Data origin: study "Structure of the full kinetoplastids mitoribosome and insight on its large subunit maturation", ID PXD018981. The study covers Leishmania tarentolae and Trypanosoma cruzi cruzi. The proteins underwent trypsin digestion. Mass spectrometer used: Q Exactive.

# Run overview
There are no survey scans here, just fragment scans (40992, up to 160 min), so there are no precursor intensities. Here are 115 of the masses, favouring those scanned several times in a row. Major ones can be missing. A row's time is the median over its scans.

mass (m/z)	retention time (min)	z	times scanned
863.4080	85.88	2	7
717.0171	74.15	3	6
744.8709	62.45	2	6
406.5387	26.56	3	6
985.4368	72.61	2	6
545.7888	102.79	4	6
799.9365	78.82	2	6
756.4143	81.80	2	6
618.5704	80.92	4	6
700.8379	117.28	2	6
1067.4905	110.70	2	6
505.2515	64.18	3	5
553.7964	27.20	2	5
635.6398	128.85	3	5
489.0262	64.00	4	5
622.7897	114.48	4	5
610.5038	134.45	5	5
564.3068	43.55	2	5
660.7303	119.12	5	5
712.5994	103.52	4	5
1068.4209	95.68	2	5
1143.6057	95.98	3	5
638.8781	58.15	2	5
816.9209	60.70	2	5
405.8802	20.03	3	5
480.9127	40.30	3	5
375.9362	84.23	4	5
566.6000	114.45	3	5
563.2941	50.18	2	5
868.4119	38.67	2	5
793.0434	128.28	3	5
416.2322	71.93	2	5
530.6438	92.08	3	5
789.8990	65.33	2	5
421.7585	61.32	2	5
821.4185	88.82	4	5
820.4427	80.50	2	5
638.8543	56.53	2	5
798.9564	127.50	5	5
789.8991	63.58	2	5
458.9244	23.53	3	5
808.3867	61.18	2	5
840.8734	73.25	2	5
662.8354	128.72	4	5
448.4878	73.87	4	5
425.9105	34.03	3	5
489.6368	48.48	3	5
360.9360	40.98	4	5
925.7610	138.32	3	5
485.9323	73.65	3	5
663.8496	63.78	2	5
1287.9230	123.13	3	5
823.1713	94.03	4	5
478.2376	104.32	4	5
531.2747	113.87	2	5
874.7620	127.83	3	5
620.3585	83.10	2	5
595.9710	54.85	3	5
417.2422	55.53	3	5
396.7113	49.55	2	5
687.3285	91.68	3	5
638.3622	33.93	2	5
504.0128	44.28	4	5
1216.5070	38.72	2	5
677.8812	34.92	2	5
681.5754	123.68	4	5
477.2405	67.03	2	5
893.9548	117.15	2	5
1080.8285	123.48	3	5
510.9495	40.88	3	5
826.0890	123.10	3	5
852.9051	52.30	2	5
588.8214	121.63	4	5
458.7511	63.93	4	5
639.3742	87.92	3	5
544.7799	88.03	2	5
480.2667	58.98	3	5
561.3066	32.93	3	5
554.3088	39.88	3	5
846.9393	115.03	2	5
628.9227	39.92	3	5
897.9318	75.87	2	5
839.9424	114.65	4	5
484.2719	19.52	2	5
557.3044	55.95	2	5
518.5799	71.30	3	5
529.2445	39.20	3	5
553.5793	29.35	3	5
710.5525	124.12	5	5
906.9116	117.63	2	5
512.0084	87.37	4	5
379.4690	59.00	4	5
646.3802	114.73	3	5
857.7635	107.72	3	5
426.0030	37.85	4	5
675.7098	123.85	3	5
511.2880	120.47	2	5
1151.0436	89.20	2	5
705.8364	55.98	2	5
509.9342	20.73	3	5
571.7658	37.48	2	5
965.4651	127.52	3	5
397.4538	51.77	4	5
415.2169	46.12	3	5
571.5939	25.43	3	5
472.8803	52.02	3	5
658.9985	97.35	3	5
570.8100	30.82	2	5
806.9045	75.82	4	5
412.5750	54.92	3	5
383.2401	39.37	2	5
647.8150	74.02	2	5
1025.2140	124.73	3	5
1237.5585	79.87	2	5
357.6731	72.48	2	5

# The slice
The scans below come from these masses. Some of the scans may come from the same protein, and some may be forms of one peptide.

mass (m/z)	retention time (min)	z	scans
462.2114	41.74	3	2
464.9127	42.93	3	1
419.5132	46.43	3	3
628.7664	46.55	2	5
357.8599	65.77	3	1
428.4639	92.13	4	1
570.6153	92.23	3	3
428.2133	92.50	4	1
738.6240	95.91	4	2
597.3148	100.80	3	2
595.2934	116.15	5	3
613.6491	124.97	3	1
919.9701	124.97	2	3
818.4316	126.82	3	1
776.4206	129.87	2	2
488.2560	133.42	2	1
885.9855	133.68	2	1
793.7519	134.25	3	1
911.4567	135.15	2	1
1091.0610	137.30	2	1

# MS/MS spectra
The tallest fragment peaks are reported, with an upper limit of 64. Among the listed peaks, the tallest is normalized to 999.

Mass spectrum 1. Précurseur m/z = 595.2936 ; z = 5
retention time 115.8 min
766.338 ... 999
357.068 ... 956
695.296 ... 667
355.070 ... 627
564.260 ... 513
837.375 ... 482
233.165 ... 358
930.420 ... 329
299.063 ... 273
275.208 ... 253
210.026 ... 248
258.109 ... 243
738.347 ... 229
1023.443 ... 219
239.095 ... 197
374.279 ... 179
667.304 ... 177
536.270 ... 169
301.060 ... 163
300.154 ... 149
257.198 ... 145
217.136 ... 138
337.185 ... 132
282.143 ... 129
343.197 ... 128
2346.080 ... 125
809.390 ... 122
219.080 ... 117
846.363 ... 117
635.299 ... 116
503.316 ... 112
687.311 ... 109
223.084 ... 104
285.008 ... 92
Proposed sequence: unknown

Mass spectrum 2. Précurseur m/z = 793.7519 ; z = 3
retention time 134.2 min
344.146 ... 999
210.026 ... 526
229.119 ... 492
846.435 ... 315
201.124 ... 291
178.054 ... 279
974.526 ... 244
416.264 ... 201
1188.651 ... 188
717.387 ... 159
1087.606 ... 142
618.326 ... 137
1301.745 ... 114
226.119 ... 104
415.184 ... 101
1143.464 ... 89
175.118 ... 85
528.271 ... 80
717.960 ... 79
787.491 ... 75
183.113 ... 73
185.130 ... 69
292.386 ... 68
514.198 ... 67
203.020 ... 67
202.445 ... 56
Proposed sequence: LDDLATAYSQLTLKEVSDLQR (0.99)
Source protein: Ribosomal protein l7/l12-like protein (LtaPh_1401400, A0A640KCL6)
Fragment ions: y1 = 175.118 | internal LA = 185.130 | a2 = 201.124 | b2 = 229.119 | b3 = 344.146 | internal DDLA = 415.184 | y3 = 416.264 | b5 = 528.271 | y5 = 618.326 | y6 = 717.387 | y7 = 846.435 | y8 = 974.526 | y9 = 1087.606 | y10 = 1188.651 | y11 = 1301.745

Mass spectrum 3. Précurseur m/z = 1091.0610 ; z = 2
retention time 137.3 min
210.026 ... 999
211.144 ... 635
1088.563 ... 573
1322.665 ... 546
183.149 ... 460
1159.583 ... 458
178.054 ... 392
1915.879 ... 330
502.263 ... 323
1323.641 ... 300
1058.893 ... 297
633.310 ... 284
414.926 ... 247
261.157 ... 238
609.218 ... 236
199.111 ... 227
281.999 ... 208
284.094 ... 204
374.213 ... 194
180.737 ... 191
Proposed sequence: ATPLYQALYAPTGSLWWNK via the M+1 peak (0.85)
Source protein: Uncharacterized protein (LtaPh_3522700, A0A640KYY4)
Fragment ions: y2 = 261.157 | y4 = 633.310 | y9 = 1088.563 | y10 = 1159.583 | y11 = 1322.665

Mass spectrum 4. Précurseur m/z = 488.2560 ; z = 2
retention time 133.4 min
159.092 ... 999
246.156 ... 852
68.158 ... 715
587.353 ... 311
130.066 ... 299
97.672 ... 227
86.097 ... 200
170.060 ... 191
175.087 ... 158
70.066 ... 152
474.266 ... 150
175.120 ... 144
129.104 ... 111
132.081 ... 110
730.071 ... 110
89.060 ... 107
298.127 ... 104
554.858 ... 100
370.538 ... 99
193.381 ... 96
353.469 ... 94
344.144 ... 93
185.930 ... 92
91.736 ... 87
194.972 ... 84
Proposed sequence: none found

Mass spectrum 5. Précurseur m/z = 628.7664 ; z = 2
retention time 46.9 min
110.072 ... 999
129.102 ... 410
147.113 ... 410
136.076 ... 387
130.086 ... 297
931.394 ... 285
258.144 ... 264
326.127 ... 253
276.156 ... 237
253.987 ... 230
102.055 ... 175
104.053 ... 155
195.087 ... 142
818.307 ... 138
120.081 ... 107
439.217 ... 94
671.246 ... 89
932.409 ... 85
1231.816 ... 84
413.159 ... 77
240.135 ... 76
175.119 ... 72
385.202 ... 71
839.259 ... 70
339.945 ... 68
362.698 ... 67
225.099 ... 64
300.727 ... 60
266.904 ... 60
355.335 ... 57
Proposed sequence: MGHSEEFYEK (0.99)
Source protein: Ribosomal protein l7/l12-like protein (LtaPh_1401400, A0A640KCL6)
Fragment ions: imm E = 102.055 | imm M = 104.053 | imm H = 110.072 | imm F = 120.081 | y1-H2O = 129.102 | y1-NH3 = 130.086 | imm Y = 136.076 | y1 = 147.113 | internal GH = 195.087 | internal HS = 225.099 | y2-H2O = 258.144 | y2 = 276.156 | b3 = 326.127 | b4 = 413.159 | y3 = 439.217 | b6 = 671.246 | b7 = 818.307 | y7 = 931.394

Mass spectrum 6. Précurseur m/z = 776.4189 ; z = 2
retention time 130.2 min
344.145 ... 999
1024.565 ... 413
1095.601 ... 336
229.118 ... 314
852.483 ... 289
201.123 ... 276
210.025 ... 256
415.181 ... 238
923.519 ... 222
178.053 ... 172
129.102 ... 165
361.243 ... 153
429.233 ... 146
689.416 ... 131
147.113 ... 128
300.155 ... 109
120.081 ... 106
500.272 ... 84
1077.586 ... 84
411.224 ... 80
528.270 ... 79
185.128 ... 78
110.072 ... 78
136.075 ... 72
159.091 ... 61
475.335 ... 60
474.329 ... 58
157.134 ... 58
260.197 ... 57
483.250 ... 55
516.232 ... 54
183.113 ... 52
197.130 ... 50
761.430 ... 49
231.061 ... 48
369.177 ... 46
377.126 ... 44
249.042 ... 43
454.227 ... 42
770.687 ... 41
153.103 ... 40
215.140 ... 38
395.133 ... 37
Against scan 2, the neutral mass is about 827.41 Da lighter. The peaks in common include scan 2's b2, b3 and b5. Moved by the same mass: that scan's y8 to 147.113 (y1 here), y9 to 260.197 (y2 here), y10 to 361.243 (y3 here), y11 to 474.329 (y4 here).
Proposed sequence: LDDLATAYSQLTLK (0.99)
Source protein: Ribosomal protein l7/l12-like protein (LtaPh_1401400, A0A640KCL6)
Fragment ions: y1-H2O = 129.102 | imm Y = 136.075 | y1 = 147.113 | internal LA-CO = 157.134 | internal LA = 185.128 | internal LT-H2O = 197.130 | a2 = 201.123 | internal LT = 215.140 | b2 = 229.118 | internal DD = 231.061 | y2 = 260.197 | internal DLA = 300.155 | b3 = 344.145 | y3 = 361.243 | internal DDLA = 415.181 | y4 = 474.329 | a5 = 500.272 | b5 = 528.270 | y6 = 689.416 | y7 = 852.483 | y8 = 923.519 | y9 = 1024.565 | y10-H2O = 1077.586 | y10 = 1095.601

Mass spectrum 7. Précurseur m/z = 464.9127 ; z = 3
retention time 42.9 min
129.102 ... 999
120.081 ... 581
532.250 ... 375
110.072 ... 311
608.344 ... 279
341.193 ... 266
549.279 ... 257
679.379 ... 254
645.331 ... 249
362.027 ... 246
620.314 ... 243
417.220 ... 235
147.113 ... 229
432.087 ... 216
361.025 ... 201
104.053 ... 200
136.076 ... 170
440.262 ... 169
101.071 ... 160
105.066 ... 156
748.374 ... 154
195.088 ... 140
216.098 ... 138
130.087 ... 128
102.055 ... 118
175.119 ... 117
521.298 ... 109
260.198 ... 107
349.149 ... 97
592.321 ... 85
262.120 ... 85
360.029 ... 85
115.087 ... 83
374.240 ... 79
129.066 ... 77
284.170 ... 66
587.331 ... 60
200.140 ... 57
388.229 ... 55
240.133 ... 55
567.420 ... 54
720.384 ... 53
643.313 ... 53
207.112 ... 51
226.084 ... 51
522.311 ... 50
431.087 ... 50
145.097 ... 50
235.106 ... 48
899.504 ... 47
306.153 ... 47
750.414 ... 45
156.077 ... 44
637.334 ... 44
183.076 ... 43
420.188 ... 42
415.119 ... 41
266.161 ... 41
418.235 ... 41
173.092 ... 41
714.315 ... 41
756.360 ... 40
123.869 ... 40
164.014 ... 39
Proposed sequence: SQKGQNAASFNIK (0.99)
Source protein: Translation elongation factor KOW-like domain-containing protein (C3747_20g85, A0A2V2XAN8, Trypanosoma cruzi)
Fragment ions: imm Q = 101.071 | imm F = 120.081 | y1-H2O = 129.102 | y1-NH3 = 130.087 | y1 = 147.113 | b2 = 216.098 | y2 = 260.198 | internal SFN = 349.149 | y3 = 374.240 | internal ASFN = 420.188 | y4 = 521.298 | y5 = 608.344 | b6 = 643.313 | y6 = 679.379 | y7 = 750.414

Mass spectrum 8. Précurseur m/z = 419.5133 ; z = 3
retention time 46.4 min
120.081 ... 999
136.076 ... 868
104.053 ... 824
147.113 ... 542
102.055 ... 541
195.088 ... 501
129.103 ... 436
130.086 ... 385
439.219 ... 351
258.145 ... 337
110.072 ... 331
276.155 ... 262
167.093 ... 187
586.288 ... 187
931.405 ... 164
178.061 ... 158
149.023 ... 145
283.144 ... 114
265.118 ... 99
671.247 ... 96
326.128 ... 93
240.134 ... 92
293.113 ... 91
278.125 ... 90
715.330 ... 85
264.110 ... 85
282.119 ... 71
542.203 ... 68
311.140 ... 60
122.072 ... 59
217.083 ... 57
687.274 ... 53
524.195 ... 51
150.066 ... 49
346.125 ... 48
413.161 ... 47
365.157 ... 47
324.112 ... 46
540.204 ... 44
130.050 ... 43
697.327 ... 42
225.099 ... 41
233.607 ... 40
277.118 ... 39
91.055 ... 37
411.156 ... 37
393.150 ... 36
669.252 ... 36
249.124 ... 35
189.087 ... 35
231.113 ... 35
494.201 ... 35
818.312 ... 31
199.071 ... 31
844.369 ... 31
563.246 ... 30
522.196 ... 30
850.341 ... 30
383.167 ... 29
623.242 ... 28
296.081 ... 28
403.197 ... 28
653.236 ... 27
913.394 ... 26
Same neutral mass as scan 5, at another charge and at about the same time. Recurring here: scan 5's b3, b4, b6, b7, y1, y2, y3 and y7.
Proposed sequence: MGHSEEFYEK (0.99)
Source protein: Ribosomal protein l7/l12-like protein (LtaPh_1401400, A0A640KCL6)
Fragment ions: imm E = 102.055 | imm M = 104.053 | imm H = 110.072 | imm F = 120.081 | y1-H2O = 129.103 | y1-NH3 = 130.086 | imm Y = 136.076 | y1 = 147.113 | internal GH-CO = 167.093 | internal SE-CO = 189.087 | internal GH = 195.088 | internal SE-H2O = 199.071 | internal SE = 217.083 | internal HS = 225.099 | internal EF-CO = 249.124 | y2-H2O = 258.145 | internal GHS-H2O = 264.110 | internal YE-CO = 265.118 | y2 = 276.155 | internal EF = 277.118 | internal GHS = 282.119 | internal YE = 293.113 | y7+++ = 311.140 | b3 = 326.128 | internal SEE = 346.125 | b4 = 413.161 | y3 = 439.219 | b5-H2O = 524.195 | b5 = 542.203 | y9++ = 563.246 | y4 = 586.288 | b6-H2O = 653.236 | b6 = 671.247 | y5 = 715.330 | b7 = 818.312 | y6 = 844.369 | y7-H2O = 913.394 | y7 = 931.405

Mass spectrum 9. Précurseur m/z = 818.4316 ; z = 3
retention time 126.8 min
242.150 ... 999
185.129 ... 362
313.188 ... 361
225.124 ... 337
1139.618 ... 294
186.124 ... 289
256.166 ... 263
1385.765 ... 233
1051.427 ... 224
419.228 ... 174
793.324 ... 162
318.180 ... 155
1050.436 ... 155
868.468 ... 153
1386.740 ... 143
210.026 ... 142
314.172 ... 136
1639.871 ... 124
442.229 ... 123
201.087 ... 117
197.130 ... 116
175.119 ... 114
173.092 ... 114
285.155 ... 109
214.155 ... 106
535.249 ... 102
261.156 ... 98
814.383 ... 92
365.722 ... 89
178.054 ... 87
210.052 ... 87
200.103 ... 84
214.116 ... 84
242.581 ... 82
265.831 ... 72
Proposed sequence: LAAAAENSSPGVFVSAITGDHAIVR (0.90)
Source protein: Pre-mRNA-processing factor 19 (LtaPh_2726100, A0A640KLK2)
Fragment ions: y1 = 175.119 | b2 = 185.129 | b3 = 256.166 | internal AAAA = 285.155 | y8 = 868.468 | y11 = 1139.618 | y13 = 1385.765

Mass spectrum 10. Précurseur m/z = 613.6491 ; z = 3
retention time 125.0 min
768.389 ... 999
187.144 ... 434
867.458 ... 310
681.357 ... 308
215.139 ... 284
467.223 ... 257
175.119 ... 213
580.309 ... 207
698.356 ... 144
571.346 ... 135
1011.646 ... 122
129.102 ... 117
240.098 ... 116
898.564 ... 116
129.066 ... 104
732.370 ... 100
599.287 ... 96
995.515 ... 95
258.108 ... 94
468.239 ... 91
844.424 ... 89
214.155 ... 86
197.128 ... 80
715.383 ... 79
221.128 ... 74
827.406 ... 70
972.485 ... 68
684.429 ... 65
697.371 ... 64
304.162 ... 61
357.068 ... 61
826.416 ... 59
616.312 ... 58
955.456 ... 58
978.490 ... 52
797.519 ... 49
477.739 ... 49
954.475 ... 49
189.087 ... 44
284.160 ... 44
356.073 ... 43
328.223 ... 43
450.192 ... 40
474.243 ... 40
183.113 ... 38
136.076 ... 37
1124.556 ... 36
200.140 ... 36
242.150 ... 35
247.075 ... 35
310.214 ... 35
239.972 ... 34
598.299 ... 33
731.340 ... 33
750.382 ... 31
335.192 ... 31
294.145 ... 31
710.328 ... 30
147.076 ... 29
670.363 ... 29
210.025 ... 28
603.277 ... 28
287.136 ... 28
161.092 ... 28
Proposed sequence: QLKDMVEQVSTLYER (0.99)
Source protein: Uncharacterized protein (LtaPh_3028900, A0A640KMF6)
Fragment ions: imm Y = 136.076 | internal ST-CO = 161.092 | y1 = 175.119 | internal ST = 189.087 | a2 = 214.155 | internal EQ-H2O = 240.098 | b2 = 242.150 | internal DM = 247.075 | internal EQ = 258.108 | y2-NH3 = 287.136 | y2 = 304.162 | y3 = 467.223 | b8-H2O++ = 477.739 | y4 = 580.309 | b5-H2O = 598.299 | b5-NH3 = 599.287 | b5 = 616.312 | y5 = 681.357 | b6-H2O = 697.371 | b6-NH3 = 698.356 | b6 = 715.383 | y6-H2O = 750.382 | y6 = 768.389 | b7-H2O = 826.416 | b7 = 844.424 | y7 = 867.458 | b8-H2O = 954.475 | b8-NH3 = 955.456 | b8 = 972.485 | y8-NH3 = 978.490 | y8 = 995.515 | y9 = 1124.556
Probably mixed in: TIITLLPVVEK (2+), giving b2 = 215.139 | b3 = 328.223 | y5 = 571.346 | y6 = 684.429 | y7 = 797.519 | y8 = 898.564 | y9 = 1011.646

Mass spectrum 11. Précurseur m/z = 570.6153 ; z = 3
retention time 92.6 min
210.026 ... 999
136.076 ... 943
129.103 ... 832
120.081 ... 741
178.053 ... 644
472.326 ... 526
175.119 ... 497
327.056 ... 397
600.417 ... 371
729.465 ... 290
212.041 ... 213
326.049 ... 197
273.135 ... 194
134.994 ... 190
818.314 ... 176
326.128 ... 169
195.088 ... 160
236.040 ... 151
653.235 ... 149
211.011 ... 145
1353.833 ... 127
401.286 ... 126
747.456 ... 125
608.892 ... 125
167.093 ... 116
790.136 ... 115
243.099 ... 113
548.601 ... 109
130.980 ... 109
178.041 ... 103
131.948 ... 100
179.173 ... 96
Compared with scan 5, the neutral mass is about 453.31 Da heavier. Recurring here: that scan's b3 and b7. Shifted by that mass: that scan's y1 to 600.417 (y5 here), y2 to 729.465 (y6 here).
Proposed sequence: MGHSEEFYEKALLR (0.99)
Source protein: Ribosomal protein l7/l12-like protein (LtaPh_1401400, A0A640KCL6)
Fragment ions: imm F = 120.081 | imm Y = 136.076 | internal GH-CO = 167.093 | y1 = 175.119 | internal GH = 195.088 | b3 = 326.128 | y3 = 401.286 | y4 = 472.326 | y5 = 600.417 | b6-H2O = 653.235 | y6 = 729.465 | b7 = 818.314

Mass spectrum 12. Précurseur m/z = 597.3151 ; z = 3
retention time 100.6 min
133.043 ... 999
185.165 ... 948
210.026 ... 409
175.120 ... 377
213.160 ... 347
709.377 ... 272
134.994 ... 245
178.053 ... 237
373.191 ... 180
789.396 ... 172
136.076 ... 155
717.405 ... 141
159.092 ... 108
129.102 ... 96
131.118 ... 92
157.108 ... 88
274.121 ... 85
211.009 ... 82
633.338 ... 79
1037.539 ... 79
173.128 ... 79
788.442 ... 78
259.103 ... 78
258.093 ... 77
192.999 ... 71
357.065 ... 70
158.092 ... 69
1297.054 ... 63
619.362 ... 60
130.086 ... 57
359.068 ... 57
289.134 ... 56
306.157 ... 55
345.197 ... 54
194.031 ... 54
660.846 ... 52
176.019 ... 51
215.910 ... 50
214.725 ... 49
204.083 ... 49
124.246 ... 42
Proposed sequence: VLC(+57.02)PSLSERESLIMR (0.90)
Source protein: Uncharacterized protein (LtaPh_3028900, A0A640KMF6)
Fragment ions: imm C(cam) = 133.043 | y1-H2O = 157.108 | y1-NH3 = 158.092 | y1 = 175.120 | a2 = 185.165 | b2 = 213.160 | internal C(+57.02)P = 258.093 | internal LC(+57.02) = 274.121 | y2-NH3 = 289.134 | y2 = 306.157 | a3 = 345.197 | b3 = 373.191 | y5 = 619.362 | y11++ = 660.846 | y12++ = 709.377 | y13++ = 789.396

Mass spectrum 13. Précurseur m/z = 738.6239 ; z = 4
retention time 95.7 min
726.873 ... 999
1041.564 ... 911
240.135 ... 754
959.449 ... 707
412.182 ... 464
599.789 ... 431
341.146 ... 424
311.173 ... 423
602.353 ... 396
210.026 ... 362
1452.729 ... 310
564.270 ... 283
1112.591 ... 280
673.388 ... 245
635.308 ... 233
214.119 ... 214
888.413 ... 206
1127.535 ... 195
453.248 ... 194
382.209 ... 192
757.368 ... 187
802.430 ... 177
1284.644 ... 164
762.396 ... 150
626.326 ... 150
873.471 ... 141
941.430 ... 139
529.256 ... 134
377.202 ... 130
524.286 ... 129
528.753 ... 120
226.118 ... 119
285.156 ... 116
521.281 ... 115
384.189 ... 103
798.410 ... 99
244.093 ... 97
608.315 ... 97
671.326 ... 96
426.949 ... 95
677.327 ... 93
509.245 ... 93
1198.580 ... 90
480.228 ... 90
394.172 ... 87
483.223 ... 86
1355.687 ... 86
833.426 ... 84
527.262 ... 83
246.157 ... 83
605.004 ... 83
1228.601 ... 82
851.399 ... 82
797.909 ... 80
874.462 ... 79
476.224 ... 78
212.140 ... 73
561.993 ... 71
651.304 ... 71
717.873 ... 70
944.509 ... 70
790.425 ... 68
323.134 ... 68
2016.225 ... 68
Proposed sequence: GLGGGGGAVMMAP(+15.99)AAAAAAPAGDAPAAEAPKTEK via the M+1 peak (0.70); or GLGGGGGAVMM(+15.99)APAAAAAAPAGDAPAAEAPKTEK via the M+1 peak (0.15)
Source protein: Ribosomal protein l7/l12-like protein (LtaPh_1401400, A0A640KCL6)
Fragment ions for the leading candidate: internal AAA = 214.119 | internal PAG = 226.118 | internal AAP = 240.135 | internal AGD = 244.093 | b4 = 285.156 | internal AAAP = 311.173 | internal PAGD = 341.146 | y3 = 377.202 | internal PAGDA = 412.182 | b8-H2O = 509.245 | y10++ = 521.281 | b8 = 527.262 | y5 = 602.353 | b9-H2O = 608.315 | b9 = 626.326 | y6 = 673.388 | y15-H2O++ = 717.873 | y15++ = 726.873 | b10 = 757.368 | y16++ = 762.396 | y17++ = 797.909 | y17++ iso1 = 798.410 | y7 = 802.430 | y18++ = 833.426 | y8 = 873.471 | b11 = 888.413 | b12-H2O = 941.430 | y9 = 944.509 | b12 = 959.449 | y10 = 1041.564 | y11 = 1112.591 | y13 = 1284.644 | y14 = 1355.687 | y15 = 1452.729

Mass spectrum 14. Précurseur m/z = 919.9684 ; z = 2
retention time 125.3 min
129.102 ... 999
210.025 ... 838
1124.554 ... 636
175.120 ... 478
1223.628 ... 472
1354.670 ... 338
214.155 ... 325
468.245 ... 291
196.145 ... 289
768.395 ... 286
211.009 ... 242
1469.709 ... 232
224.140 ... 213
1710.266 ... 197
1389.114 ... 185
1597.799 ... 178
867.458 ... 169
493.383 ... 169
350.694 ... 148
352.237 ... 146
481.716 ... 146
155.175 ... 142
The same neutral mass as scan 10, in a different charge state and at about the same time. Recurring here: that scan's y1, y6, y7 and y9.
Proposed sequence: QLKDMVEQVSTLYER (0.99)
Source protein: Uncharacterized protein (LtaPh_3028900, A0A640KMF6)
Fragment ions: y1 = 175.120 | a2 = 214.155 | b2-H2O = 224.140 | b3-H2O = 352.237 | b4-NH3 = 468.245 | y6 = 768.395 | y7 = 867.458 | y9 = 1124.554 | y10 = 1223.628 | y11 = 1354.670 | y12 = 1469.709 | y13 = 1597.799

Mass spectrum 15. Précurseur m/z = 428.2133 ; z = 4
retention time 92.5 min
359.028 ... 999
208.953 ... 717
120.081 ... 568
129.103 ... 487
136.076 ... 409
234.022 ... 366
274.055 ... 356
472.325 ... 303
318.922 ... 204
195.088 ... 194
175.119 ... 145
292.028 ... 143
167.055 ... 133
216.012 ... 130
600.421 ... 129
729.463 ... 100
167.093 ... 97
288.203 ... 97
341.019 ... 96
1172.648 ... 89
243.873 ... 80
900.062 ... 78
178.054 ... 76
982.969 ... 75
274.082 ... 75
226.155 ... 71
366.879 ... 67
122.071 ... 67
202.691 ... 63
The same neutral mass as scan 11, in a different charge state and at about the same time. The peaks in common include scan 11's y1, y4, y5 and y6.
Proposed sequence: MGHSEEFYEKALLR (0.90)
Source protein: Ribosomal protein l7/l12-like protein (LtaPh_1401400, A0A640KCL6)
Fragment ions: imm F = 120.081 | imm Y = 136.076 | y1 = 175.119 | y2 = 288.203 | y4 = 472.325 | y5 = 600.421 | y6 = 729.463

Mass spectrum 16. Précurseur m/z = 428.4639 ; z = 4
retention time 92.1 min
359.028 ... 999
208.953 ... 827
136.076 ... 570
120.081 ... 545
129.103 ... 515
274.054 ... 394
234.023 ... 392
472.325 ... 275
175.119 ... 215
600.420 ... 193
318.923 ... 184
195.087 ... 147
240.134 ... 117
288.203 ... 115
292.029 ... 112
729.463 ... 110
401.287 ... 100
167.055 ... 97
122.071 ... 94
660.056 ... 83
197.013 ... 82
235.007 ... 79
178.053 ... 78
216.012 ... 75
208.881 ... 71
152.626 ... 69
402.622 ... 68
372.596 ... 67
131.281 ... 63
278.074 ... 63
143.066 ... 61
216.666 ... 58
Proposed sequence: MGHSEEFYEKALLR via the M+1 peak (0.90)
Source protein: Ribosomal protein l7/l12-like protein (LtaPh_1401400, A0A640KCL6)
Fragment ions: imm F = 120.081 | imm Y = 136.076 | y1 = 175.119 | y2 = 288.203 | y3 = 401.287 | y4 = 472.325 | y5 = 600.420 | y6 = 729.463

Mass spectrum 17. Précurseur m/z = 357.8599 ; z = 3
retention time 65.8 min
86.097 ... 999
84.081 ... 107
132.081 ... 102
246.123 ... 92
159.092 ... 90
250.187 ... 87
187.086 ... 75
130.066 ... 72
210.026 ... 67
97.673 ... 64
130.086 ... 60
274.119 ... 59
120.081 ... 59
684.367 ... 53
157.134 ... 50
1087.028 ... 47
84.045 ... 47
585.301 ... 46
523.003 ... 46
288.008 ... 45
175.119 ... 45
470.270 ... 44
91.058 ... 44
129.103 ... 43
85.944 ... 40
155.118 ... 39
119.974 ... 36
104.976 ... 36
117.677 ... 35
Proposed sequence: no peptide assigned

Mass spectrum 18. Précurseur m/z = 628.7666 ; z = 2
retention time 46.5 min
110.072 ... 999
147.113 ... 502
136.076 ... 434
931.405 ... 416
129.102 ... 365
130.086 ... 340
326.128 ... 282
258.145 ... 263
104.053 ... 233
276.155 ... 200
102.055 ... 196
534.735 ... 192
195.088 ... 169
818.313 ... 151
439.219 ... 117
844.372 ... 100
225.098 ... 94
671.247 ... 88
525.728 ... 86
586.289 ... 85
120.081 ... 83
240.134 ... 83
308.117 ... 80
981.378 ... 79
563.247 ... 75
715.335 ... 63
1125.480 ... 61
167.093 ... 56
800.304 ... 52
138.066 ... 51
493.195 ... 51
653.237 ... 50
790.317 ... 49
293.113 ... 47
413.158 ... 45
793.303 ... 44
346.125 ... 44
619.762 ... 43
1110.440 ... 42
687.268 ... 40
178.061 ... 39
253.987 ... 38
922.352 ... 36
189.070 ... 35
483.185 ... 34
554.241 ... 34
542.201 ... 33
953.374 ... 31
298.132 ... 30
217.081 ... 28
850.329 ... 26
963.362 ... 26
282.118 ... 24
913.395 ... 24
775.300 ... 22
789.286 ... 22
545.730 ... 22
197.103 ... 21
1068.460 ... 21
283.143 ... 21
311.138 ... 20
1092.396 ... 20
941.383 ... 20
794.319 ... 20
The same precursor as scan 5 and at about the same time. The peaks in common include that scan's b3, b4, b6, b7, y1, y2, y3 and y7.
Proposed sequence: MGHSEEFYEK (0.99)
Source protein: Ribosomal protein l7/l12-like protein (LtaPh_1401400, A0A640KCL6)
Fragment ions: imm E = 102.055 | imm M = 104.053 | imm H = 110.072 | imm F = 120.081 | y1-H2O = 129.102 | y1-NH3 = 130.086 | imm Y = 136.076 | y1 = 147.113 | internal GH-CO = 167.093 | b2 = 189.070 | internal GH = 195.088 | internal HS-CO = 197.103 | internal SE = 217.081 | internal HS = 225.098 | y2-H2O = 258.145 | y2 = 276.155 | internal GHS = 282.118 | internal FY-CO = 283.143 | internal YE = 293.113 | a3 = 298.132 | b3-H2O = 308.117 | internal FY = 311.138 | b3 = 326.128 | internal SEE = 346.125 | b4 = 413.158 | y3 = 439.219 | internal HSEE = 483.185 | internal SEEF = 493.195 | y8-H2O++ = 525.728 | y8++ = 534.735 | b5 = 542.201 | y9-H2O++ = 554.241 | y9++ = 563.247 | y4 = 586.289 | precursor-H2O++ = 619.762 | b6-H2O = 653.237 | b6 = 671.247 | y5 = 715.335 | a7 = 790.317 | b7-H2O = 800.304 | b7 = 818.313 | y6 = 844.372 | y7-H2O = 913.395 | y7 = 931.405 | b8-H2O = 963.362 | b8 = 981.378 | y8 = 1068.460 | y9 = 1125.480

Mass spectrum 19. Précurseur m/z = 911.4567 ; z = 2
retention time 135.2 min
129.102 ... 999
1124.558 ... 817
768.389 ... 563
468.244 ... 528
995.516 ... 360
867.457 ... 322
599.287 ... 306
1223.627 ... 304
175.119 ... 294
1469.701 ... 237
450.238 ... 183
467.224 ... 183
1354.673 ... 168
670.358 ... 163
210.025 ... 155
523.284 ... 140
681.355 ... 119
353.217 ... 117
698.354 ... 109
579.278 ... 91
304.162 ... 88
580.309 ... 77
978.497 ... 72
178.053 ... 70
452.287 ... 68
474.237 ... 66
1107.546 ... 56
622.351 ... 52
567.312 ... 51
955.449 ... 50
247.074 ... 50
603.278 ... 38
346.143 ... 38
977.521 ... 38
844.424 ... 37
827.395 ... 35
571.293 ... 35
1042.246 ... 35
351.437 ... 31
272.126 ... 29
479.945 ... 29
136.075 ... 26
Against scan 14, the neutral mass is about 17.02 Da lighter. Shared peaks include that scan's y1, y6, y7, y9, y10, y11 and y12.
Proposed sequence: (-17.03)-QLKDMVEQVSTLYER (0.99)
Source protein: Uncharacterized protein (LtaPh_3028900, A0A640KMF6)
Fragment ions: imm Y = 136.075 | y1 = 175.119 | internal DM = 247.074 | y2 = 304.162 | internal DMV = 346.143 | b3 = 353.217 | b4-H2O = 450.238 | y3 = 467.224 | b4 = 468.244 | internal KDMV = 474.237 | a5 = 571.293 | y4 = 580.309 | b5 = 599.287 | a6 = 670.358 | y5 = 681.355 | b6 = 698.354 | y6 = 768.389 | b7 = 827.395 | y7 = 867.457 | b8 = 955.449 | y8-NH3 = 978.497 | y8 = 995.516 | y9 = 1124.558 | y10 = 1223.627 | y11 = 1354.673 | y12 = 1469.701

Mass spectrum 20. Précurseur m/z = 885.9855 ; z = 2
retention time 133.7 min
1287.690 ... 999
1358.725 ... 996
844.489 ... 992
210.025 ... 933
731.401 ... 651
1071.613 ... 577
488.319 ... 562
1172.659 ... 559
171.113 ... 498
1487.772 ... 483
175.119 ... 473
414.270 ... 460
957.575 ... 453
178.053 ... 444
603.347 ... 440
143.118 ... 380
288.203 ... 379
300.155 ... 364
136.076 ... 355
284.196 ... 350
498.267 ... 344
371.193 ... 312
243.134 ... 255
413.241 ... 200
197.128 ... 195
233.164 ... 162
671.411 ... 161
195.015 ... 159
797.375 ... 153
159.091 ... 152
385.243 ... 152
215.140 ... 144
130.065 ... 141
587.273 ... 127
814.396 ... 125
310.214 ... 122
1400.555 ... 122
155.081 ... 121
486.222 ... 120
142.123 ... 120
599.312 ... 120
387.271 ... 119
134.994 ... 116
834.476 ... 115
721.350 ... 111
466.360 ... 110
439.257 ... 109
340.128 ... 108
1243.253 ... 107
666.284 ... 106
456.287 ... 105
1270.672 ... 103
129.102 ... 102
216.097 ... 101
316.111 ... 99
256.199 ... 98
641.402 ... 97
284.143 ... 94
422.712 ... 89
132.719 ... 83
Proposed sequence: LGIEADTNLLQDTVLR (0.99)
Source protein: Uncharacterized protein (LtaPh_3028900, A0A640KMF6)
Fragment ions: a2 = 143.118 | b2 = 171.113 | y1 = 175.119 | internal IE-CO = 215.140 | internal TN = 216.097 | internal IE = 243.134 | a3 = 256.199 | b3 = 284.196 | y2 = 288.203 | internal GIE = 300.155 | internal EAD = 316.111 | internal GIEA = 371.193 | a4 = 385.243 | y3 = 387.271 | b4 = 413.241 | y4 = 488.319 | y5 = 603.347 | y6 = 731.401 | b8-NH3 = 797.375 | b8 = 814.396 | y7 = 844.489 | y8 = 957.575 | y9 = 1071.613 | y10 = 1172.659 | y11-NH3 = 1270.672 | y11 = 1287.690 | y12 = 1358.725 | y13 = 1487.772

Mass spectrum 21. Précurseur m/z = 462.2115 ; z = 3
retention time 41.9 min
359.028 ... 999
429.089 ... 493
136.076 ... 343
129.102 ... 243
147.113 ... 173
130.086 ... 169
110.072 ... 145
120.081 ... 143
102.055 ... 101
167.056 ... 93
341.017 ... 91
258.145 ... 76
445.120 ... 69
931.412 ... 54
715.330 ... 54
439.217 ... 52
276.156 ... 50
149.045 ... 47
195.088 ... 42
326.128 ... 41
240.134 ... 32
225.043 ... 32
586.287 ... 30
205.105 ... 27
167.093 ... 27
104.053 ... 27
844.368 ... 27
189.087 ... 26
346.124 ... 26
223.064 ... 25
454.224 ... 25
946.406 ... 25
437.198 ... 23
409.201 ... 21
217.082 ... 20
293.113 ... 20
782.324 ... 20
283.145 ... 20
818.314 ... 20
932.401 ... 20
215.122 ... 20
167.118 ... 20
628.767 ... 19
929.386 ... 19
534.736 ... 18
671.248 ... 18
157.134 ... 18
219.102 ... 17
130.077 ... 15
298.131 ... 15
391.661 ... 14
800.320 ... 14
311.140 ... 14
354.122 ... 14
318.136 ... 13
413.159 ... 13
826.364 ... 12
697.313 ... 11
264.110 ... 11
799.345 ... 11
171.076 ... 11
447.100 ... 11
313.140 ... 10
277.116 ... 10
Compared with scan 18, this peptide measures about 128.09 Da heavier. Recurring here: scan 18's y1, y2, y3, y4, y5, y6, y7 and y8++. Shifted by that mass: scan 18's b3 to 454.224 (b4 here), b6 to 799.345 (b7 here), b7 to 946.406 (b8 here).
Proposed sequence: KMGHSEEFYEK (0.99)
Source protein: Ribosomal protein l7/l12-like protein (LtaPh_1401400, A0A640KCL6)
Fragment ions: imm E = 102.055 | imm M = 104.053 | imm H = 110.072 | imm F = 120.081 | y1-H2O = 129.102 | y1-NH3 = 130.086 | imm Y = 136.076 | y1 = 147.113 | b4-NH3++ = 219.102 | y2-H2O = 258.145 | y2 = 276.156 | internal MGH = 326.128 | internal SEE = 346.124 | b7-NH3++ = 391.661 | internal MGHS = 413.159 | b4-NH3 = 437.198 | y3 = 439.217 | b4 = 454.224 | y8++ = 534.736 | y4 = 586.287 | y10++ = 628.767 | y5-H2O = 697.313 | y5 = 715.330 | b7 = 799.345 | y6-H2O = 826.364 | y6 = 844.368 | b8-NH3 = 929.386 | y7 = 931.412 | b8 = 946.406

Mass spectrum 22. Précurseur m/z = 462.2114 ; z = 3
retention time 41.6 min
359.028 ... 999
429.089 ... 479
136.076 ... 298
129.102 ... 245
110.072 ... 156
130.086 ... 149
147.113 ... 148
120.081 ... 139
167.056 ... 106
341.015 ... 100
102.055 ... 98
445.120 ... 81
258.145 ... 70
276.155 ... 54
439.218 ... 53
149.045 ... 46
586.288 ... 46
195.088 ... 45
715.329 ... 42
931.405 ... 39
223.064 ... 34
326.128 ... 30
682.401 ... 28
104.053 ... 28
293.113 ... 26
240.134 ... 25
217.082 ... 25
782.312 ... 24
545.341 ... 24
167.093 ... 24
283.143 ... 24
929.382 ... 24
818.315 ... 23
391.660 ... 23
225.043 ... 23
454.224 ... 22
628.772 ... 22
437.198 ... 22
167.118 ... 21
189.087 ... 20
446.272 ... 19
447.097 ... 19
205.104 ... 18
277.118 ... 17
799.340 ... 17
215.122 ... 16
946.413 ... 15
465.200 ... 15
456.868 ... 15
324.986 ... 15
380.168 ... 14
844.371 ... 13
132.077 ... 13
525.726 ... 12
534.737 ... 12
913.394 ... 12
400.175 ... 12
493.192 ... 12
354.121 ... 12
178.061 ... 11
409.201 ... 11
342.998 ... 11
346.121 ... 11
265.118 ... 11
The same precursor as scan 21 and at about the same time. Shared peaks include that scan's y2, y3, y4, y5, y6, y7, y8++ and y10++.
Proposed sequence: KMGHSEEFYEK (0.99)
Source protein: Ribosomal protein l7/l12-like protein (LtaPh_1401400, A0A640KCL6)
Fragment ions: imm E = 102.055 | imm M = 104.053 | imm H = 110.072 | imm F = 120.081 | y1-H2O = 129.102 | y1-NH3 = 130.086 | imm Y = 136.076 | y1 = 147.113 | y2-H2O = 258.145 | y2 = 276.155 | internal MGH = 326.128 | b7-NH3++ = 391.660 | b7++ = 400.175 | b4-NH3 = 437.198 | y3 = 439.218 | b4 = 454.224 | b8-NH3++ = 465.200 | internal SEEF = 493.192 | y8-H2O++ = 525.726 | y8++ = 534.737 | y4 = 586.288 | y10++ = 628.772 | y5 = 715.329 | b7-NH3 = 782.312 | b7 = 799.340 | y6 = 844.371 | y7-H2O = 913.394 | b8-NH3 = 929.382 | y7 = 931.405 | b8 = 946.413

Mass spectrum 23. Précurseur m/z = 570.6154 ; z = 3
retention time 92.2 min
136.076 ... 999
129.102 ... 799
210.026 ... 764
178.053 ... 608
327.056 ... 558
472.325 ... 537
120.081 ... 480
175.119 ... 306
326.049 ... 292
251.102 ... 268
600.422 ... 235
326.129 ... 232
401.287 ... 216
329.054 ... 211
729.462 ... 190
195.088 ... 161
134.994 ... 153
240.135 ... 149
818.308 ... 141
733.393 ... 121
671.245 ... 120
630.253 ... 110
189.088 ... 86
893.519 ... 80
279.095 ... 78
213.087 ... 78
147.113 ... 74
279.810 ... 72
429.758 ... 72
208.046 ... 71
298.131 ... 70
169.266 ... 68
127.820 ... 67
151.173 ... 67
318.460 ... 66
The same neutral mass as scan 15, in a different charge state and at about the same time. Recurring here: scan 15's y1, y4, y5 and y6.
Proposed sequence: MGHSEEFYEKALLR (0.99)
Source protein: Ribosomal protein l7/l12-like protein (LtaPh_1401400, A0A640KCL6)
Fragment ions: imm F = 120.081 | imm Y = 136.076 | y1 = 175.119 | internal GH = 195.088 | a3 = 298.131 | b3 = 326.129 | y3 = 401.287 | y4 = 472.325 | y5 = 600.422 | b6 = 671.245 | y6 = 729.462 | b7 = 818.308

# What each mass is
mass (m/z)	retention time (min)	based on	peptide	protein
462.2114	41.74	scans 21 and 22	KMGHSEEFYEK	Ribosomal protein l7/l12-like protein (A0A640KCL6)
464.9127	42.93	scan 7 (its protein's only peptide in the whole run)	SQKGQNAASFNIK	Translation elongation factor KOW-like domain-containing protein (A0A2V2XAN8) (rests on one peptide)
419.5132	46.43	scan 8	MGHSEEFYEK	Ribosomal protein l7/l12-like protein (A0A640KCL6)
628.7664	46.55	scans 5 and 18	MGHSEEFYEK	Ribosomal protein l7/l12-like protein (A0A640KCL6)
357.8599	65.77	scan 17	not assigned	-
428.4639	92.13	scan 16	MGHSEEFYEKALLR via the M+1 peak	Ribosomal protein l7/l12-like protein (A0A640KCL6)
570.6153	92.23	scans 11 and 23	MGHSEEFYEKALLR	Ribosomal protein l7/l12-like protein (A0A640KCL6)
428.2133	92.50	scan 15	MGHSEEFYEKALLR	Ribosomal protein l7/l12-like protein (A0A640KCL6)
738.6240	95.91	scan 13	GLGGGGGAVMMAP(+15.99)AAAAAAPAGDAPAAEAPKTEK via the M+1 peak (site uncertain)	Ribosomal protein l7/l12-like protein (A0A640KCL6)
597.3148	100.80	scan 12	VLC(+57.02)PSLSERESLIMR	Uncharacterized protein (A0A640KMF6)
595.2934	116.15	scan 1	not assigned	-
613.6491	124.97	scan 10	QLKDMVEQVSTLYER	Uncharacterized protein (A0A640KMF6)
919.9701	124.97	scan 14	QLKDMVEQVSTLYER	Uncharacterized protein (A0A640KMF6)
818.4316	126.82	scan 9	LAAAAENSSPGVFVSAITGDHAIVR	Pre-mRNA-processing factor 19 (A0A640KLK2)
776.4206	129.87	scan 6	LDDLATAYSQLTLK	Ribosomal protein l7/l12-like protein (A0A640KCL6)
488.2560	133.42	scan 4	not assigned	-
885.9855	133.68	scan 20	LGIEADTNLLQDTVLR	Uncharacterized protein (A0A640KMF6)
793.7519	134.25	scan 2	LDDLATAYSQLTLKEVSDLQR	Ribosomal protein l7/l12-like protein (A0A640KCL6)
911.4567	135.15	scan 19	(-17.03)-QLKDMVEQVSTLYER	Uncharacterized protein (A0A640KMF6)
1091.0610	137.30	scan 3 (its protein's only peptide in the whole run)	ATPLYQALYAPTGSLWWNK via the M+1 peak	Uncharacterized protein (A0A640KYY4) (rests on one peptide)

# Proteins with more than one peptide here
- Scans 2, 5, 6, 8, 11, 13, 15, 16, 18, 21, 22 and 23: 6 peptides of Ribosomal protein l7/l12-like protein (LtaPh_1401400, A0A640KCL6). These scans cover residues 32-52 and 57-105 of its 180 residues.
- Scans 10, 12, 14, 19 and 20: 3 peptides of Uncharacterized protein (LtaPh_3028900, A0A640KMF6). These scans cover residues 374-404 and 419-433 of its 457 residues.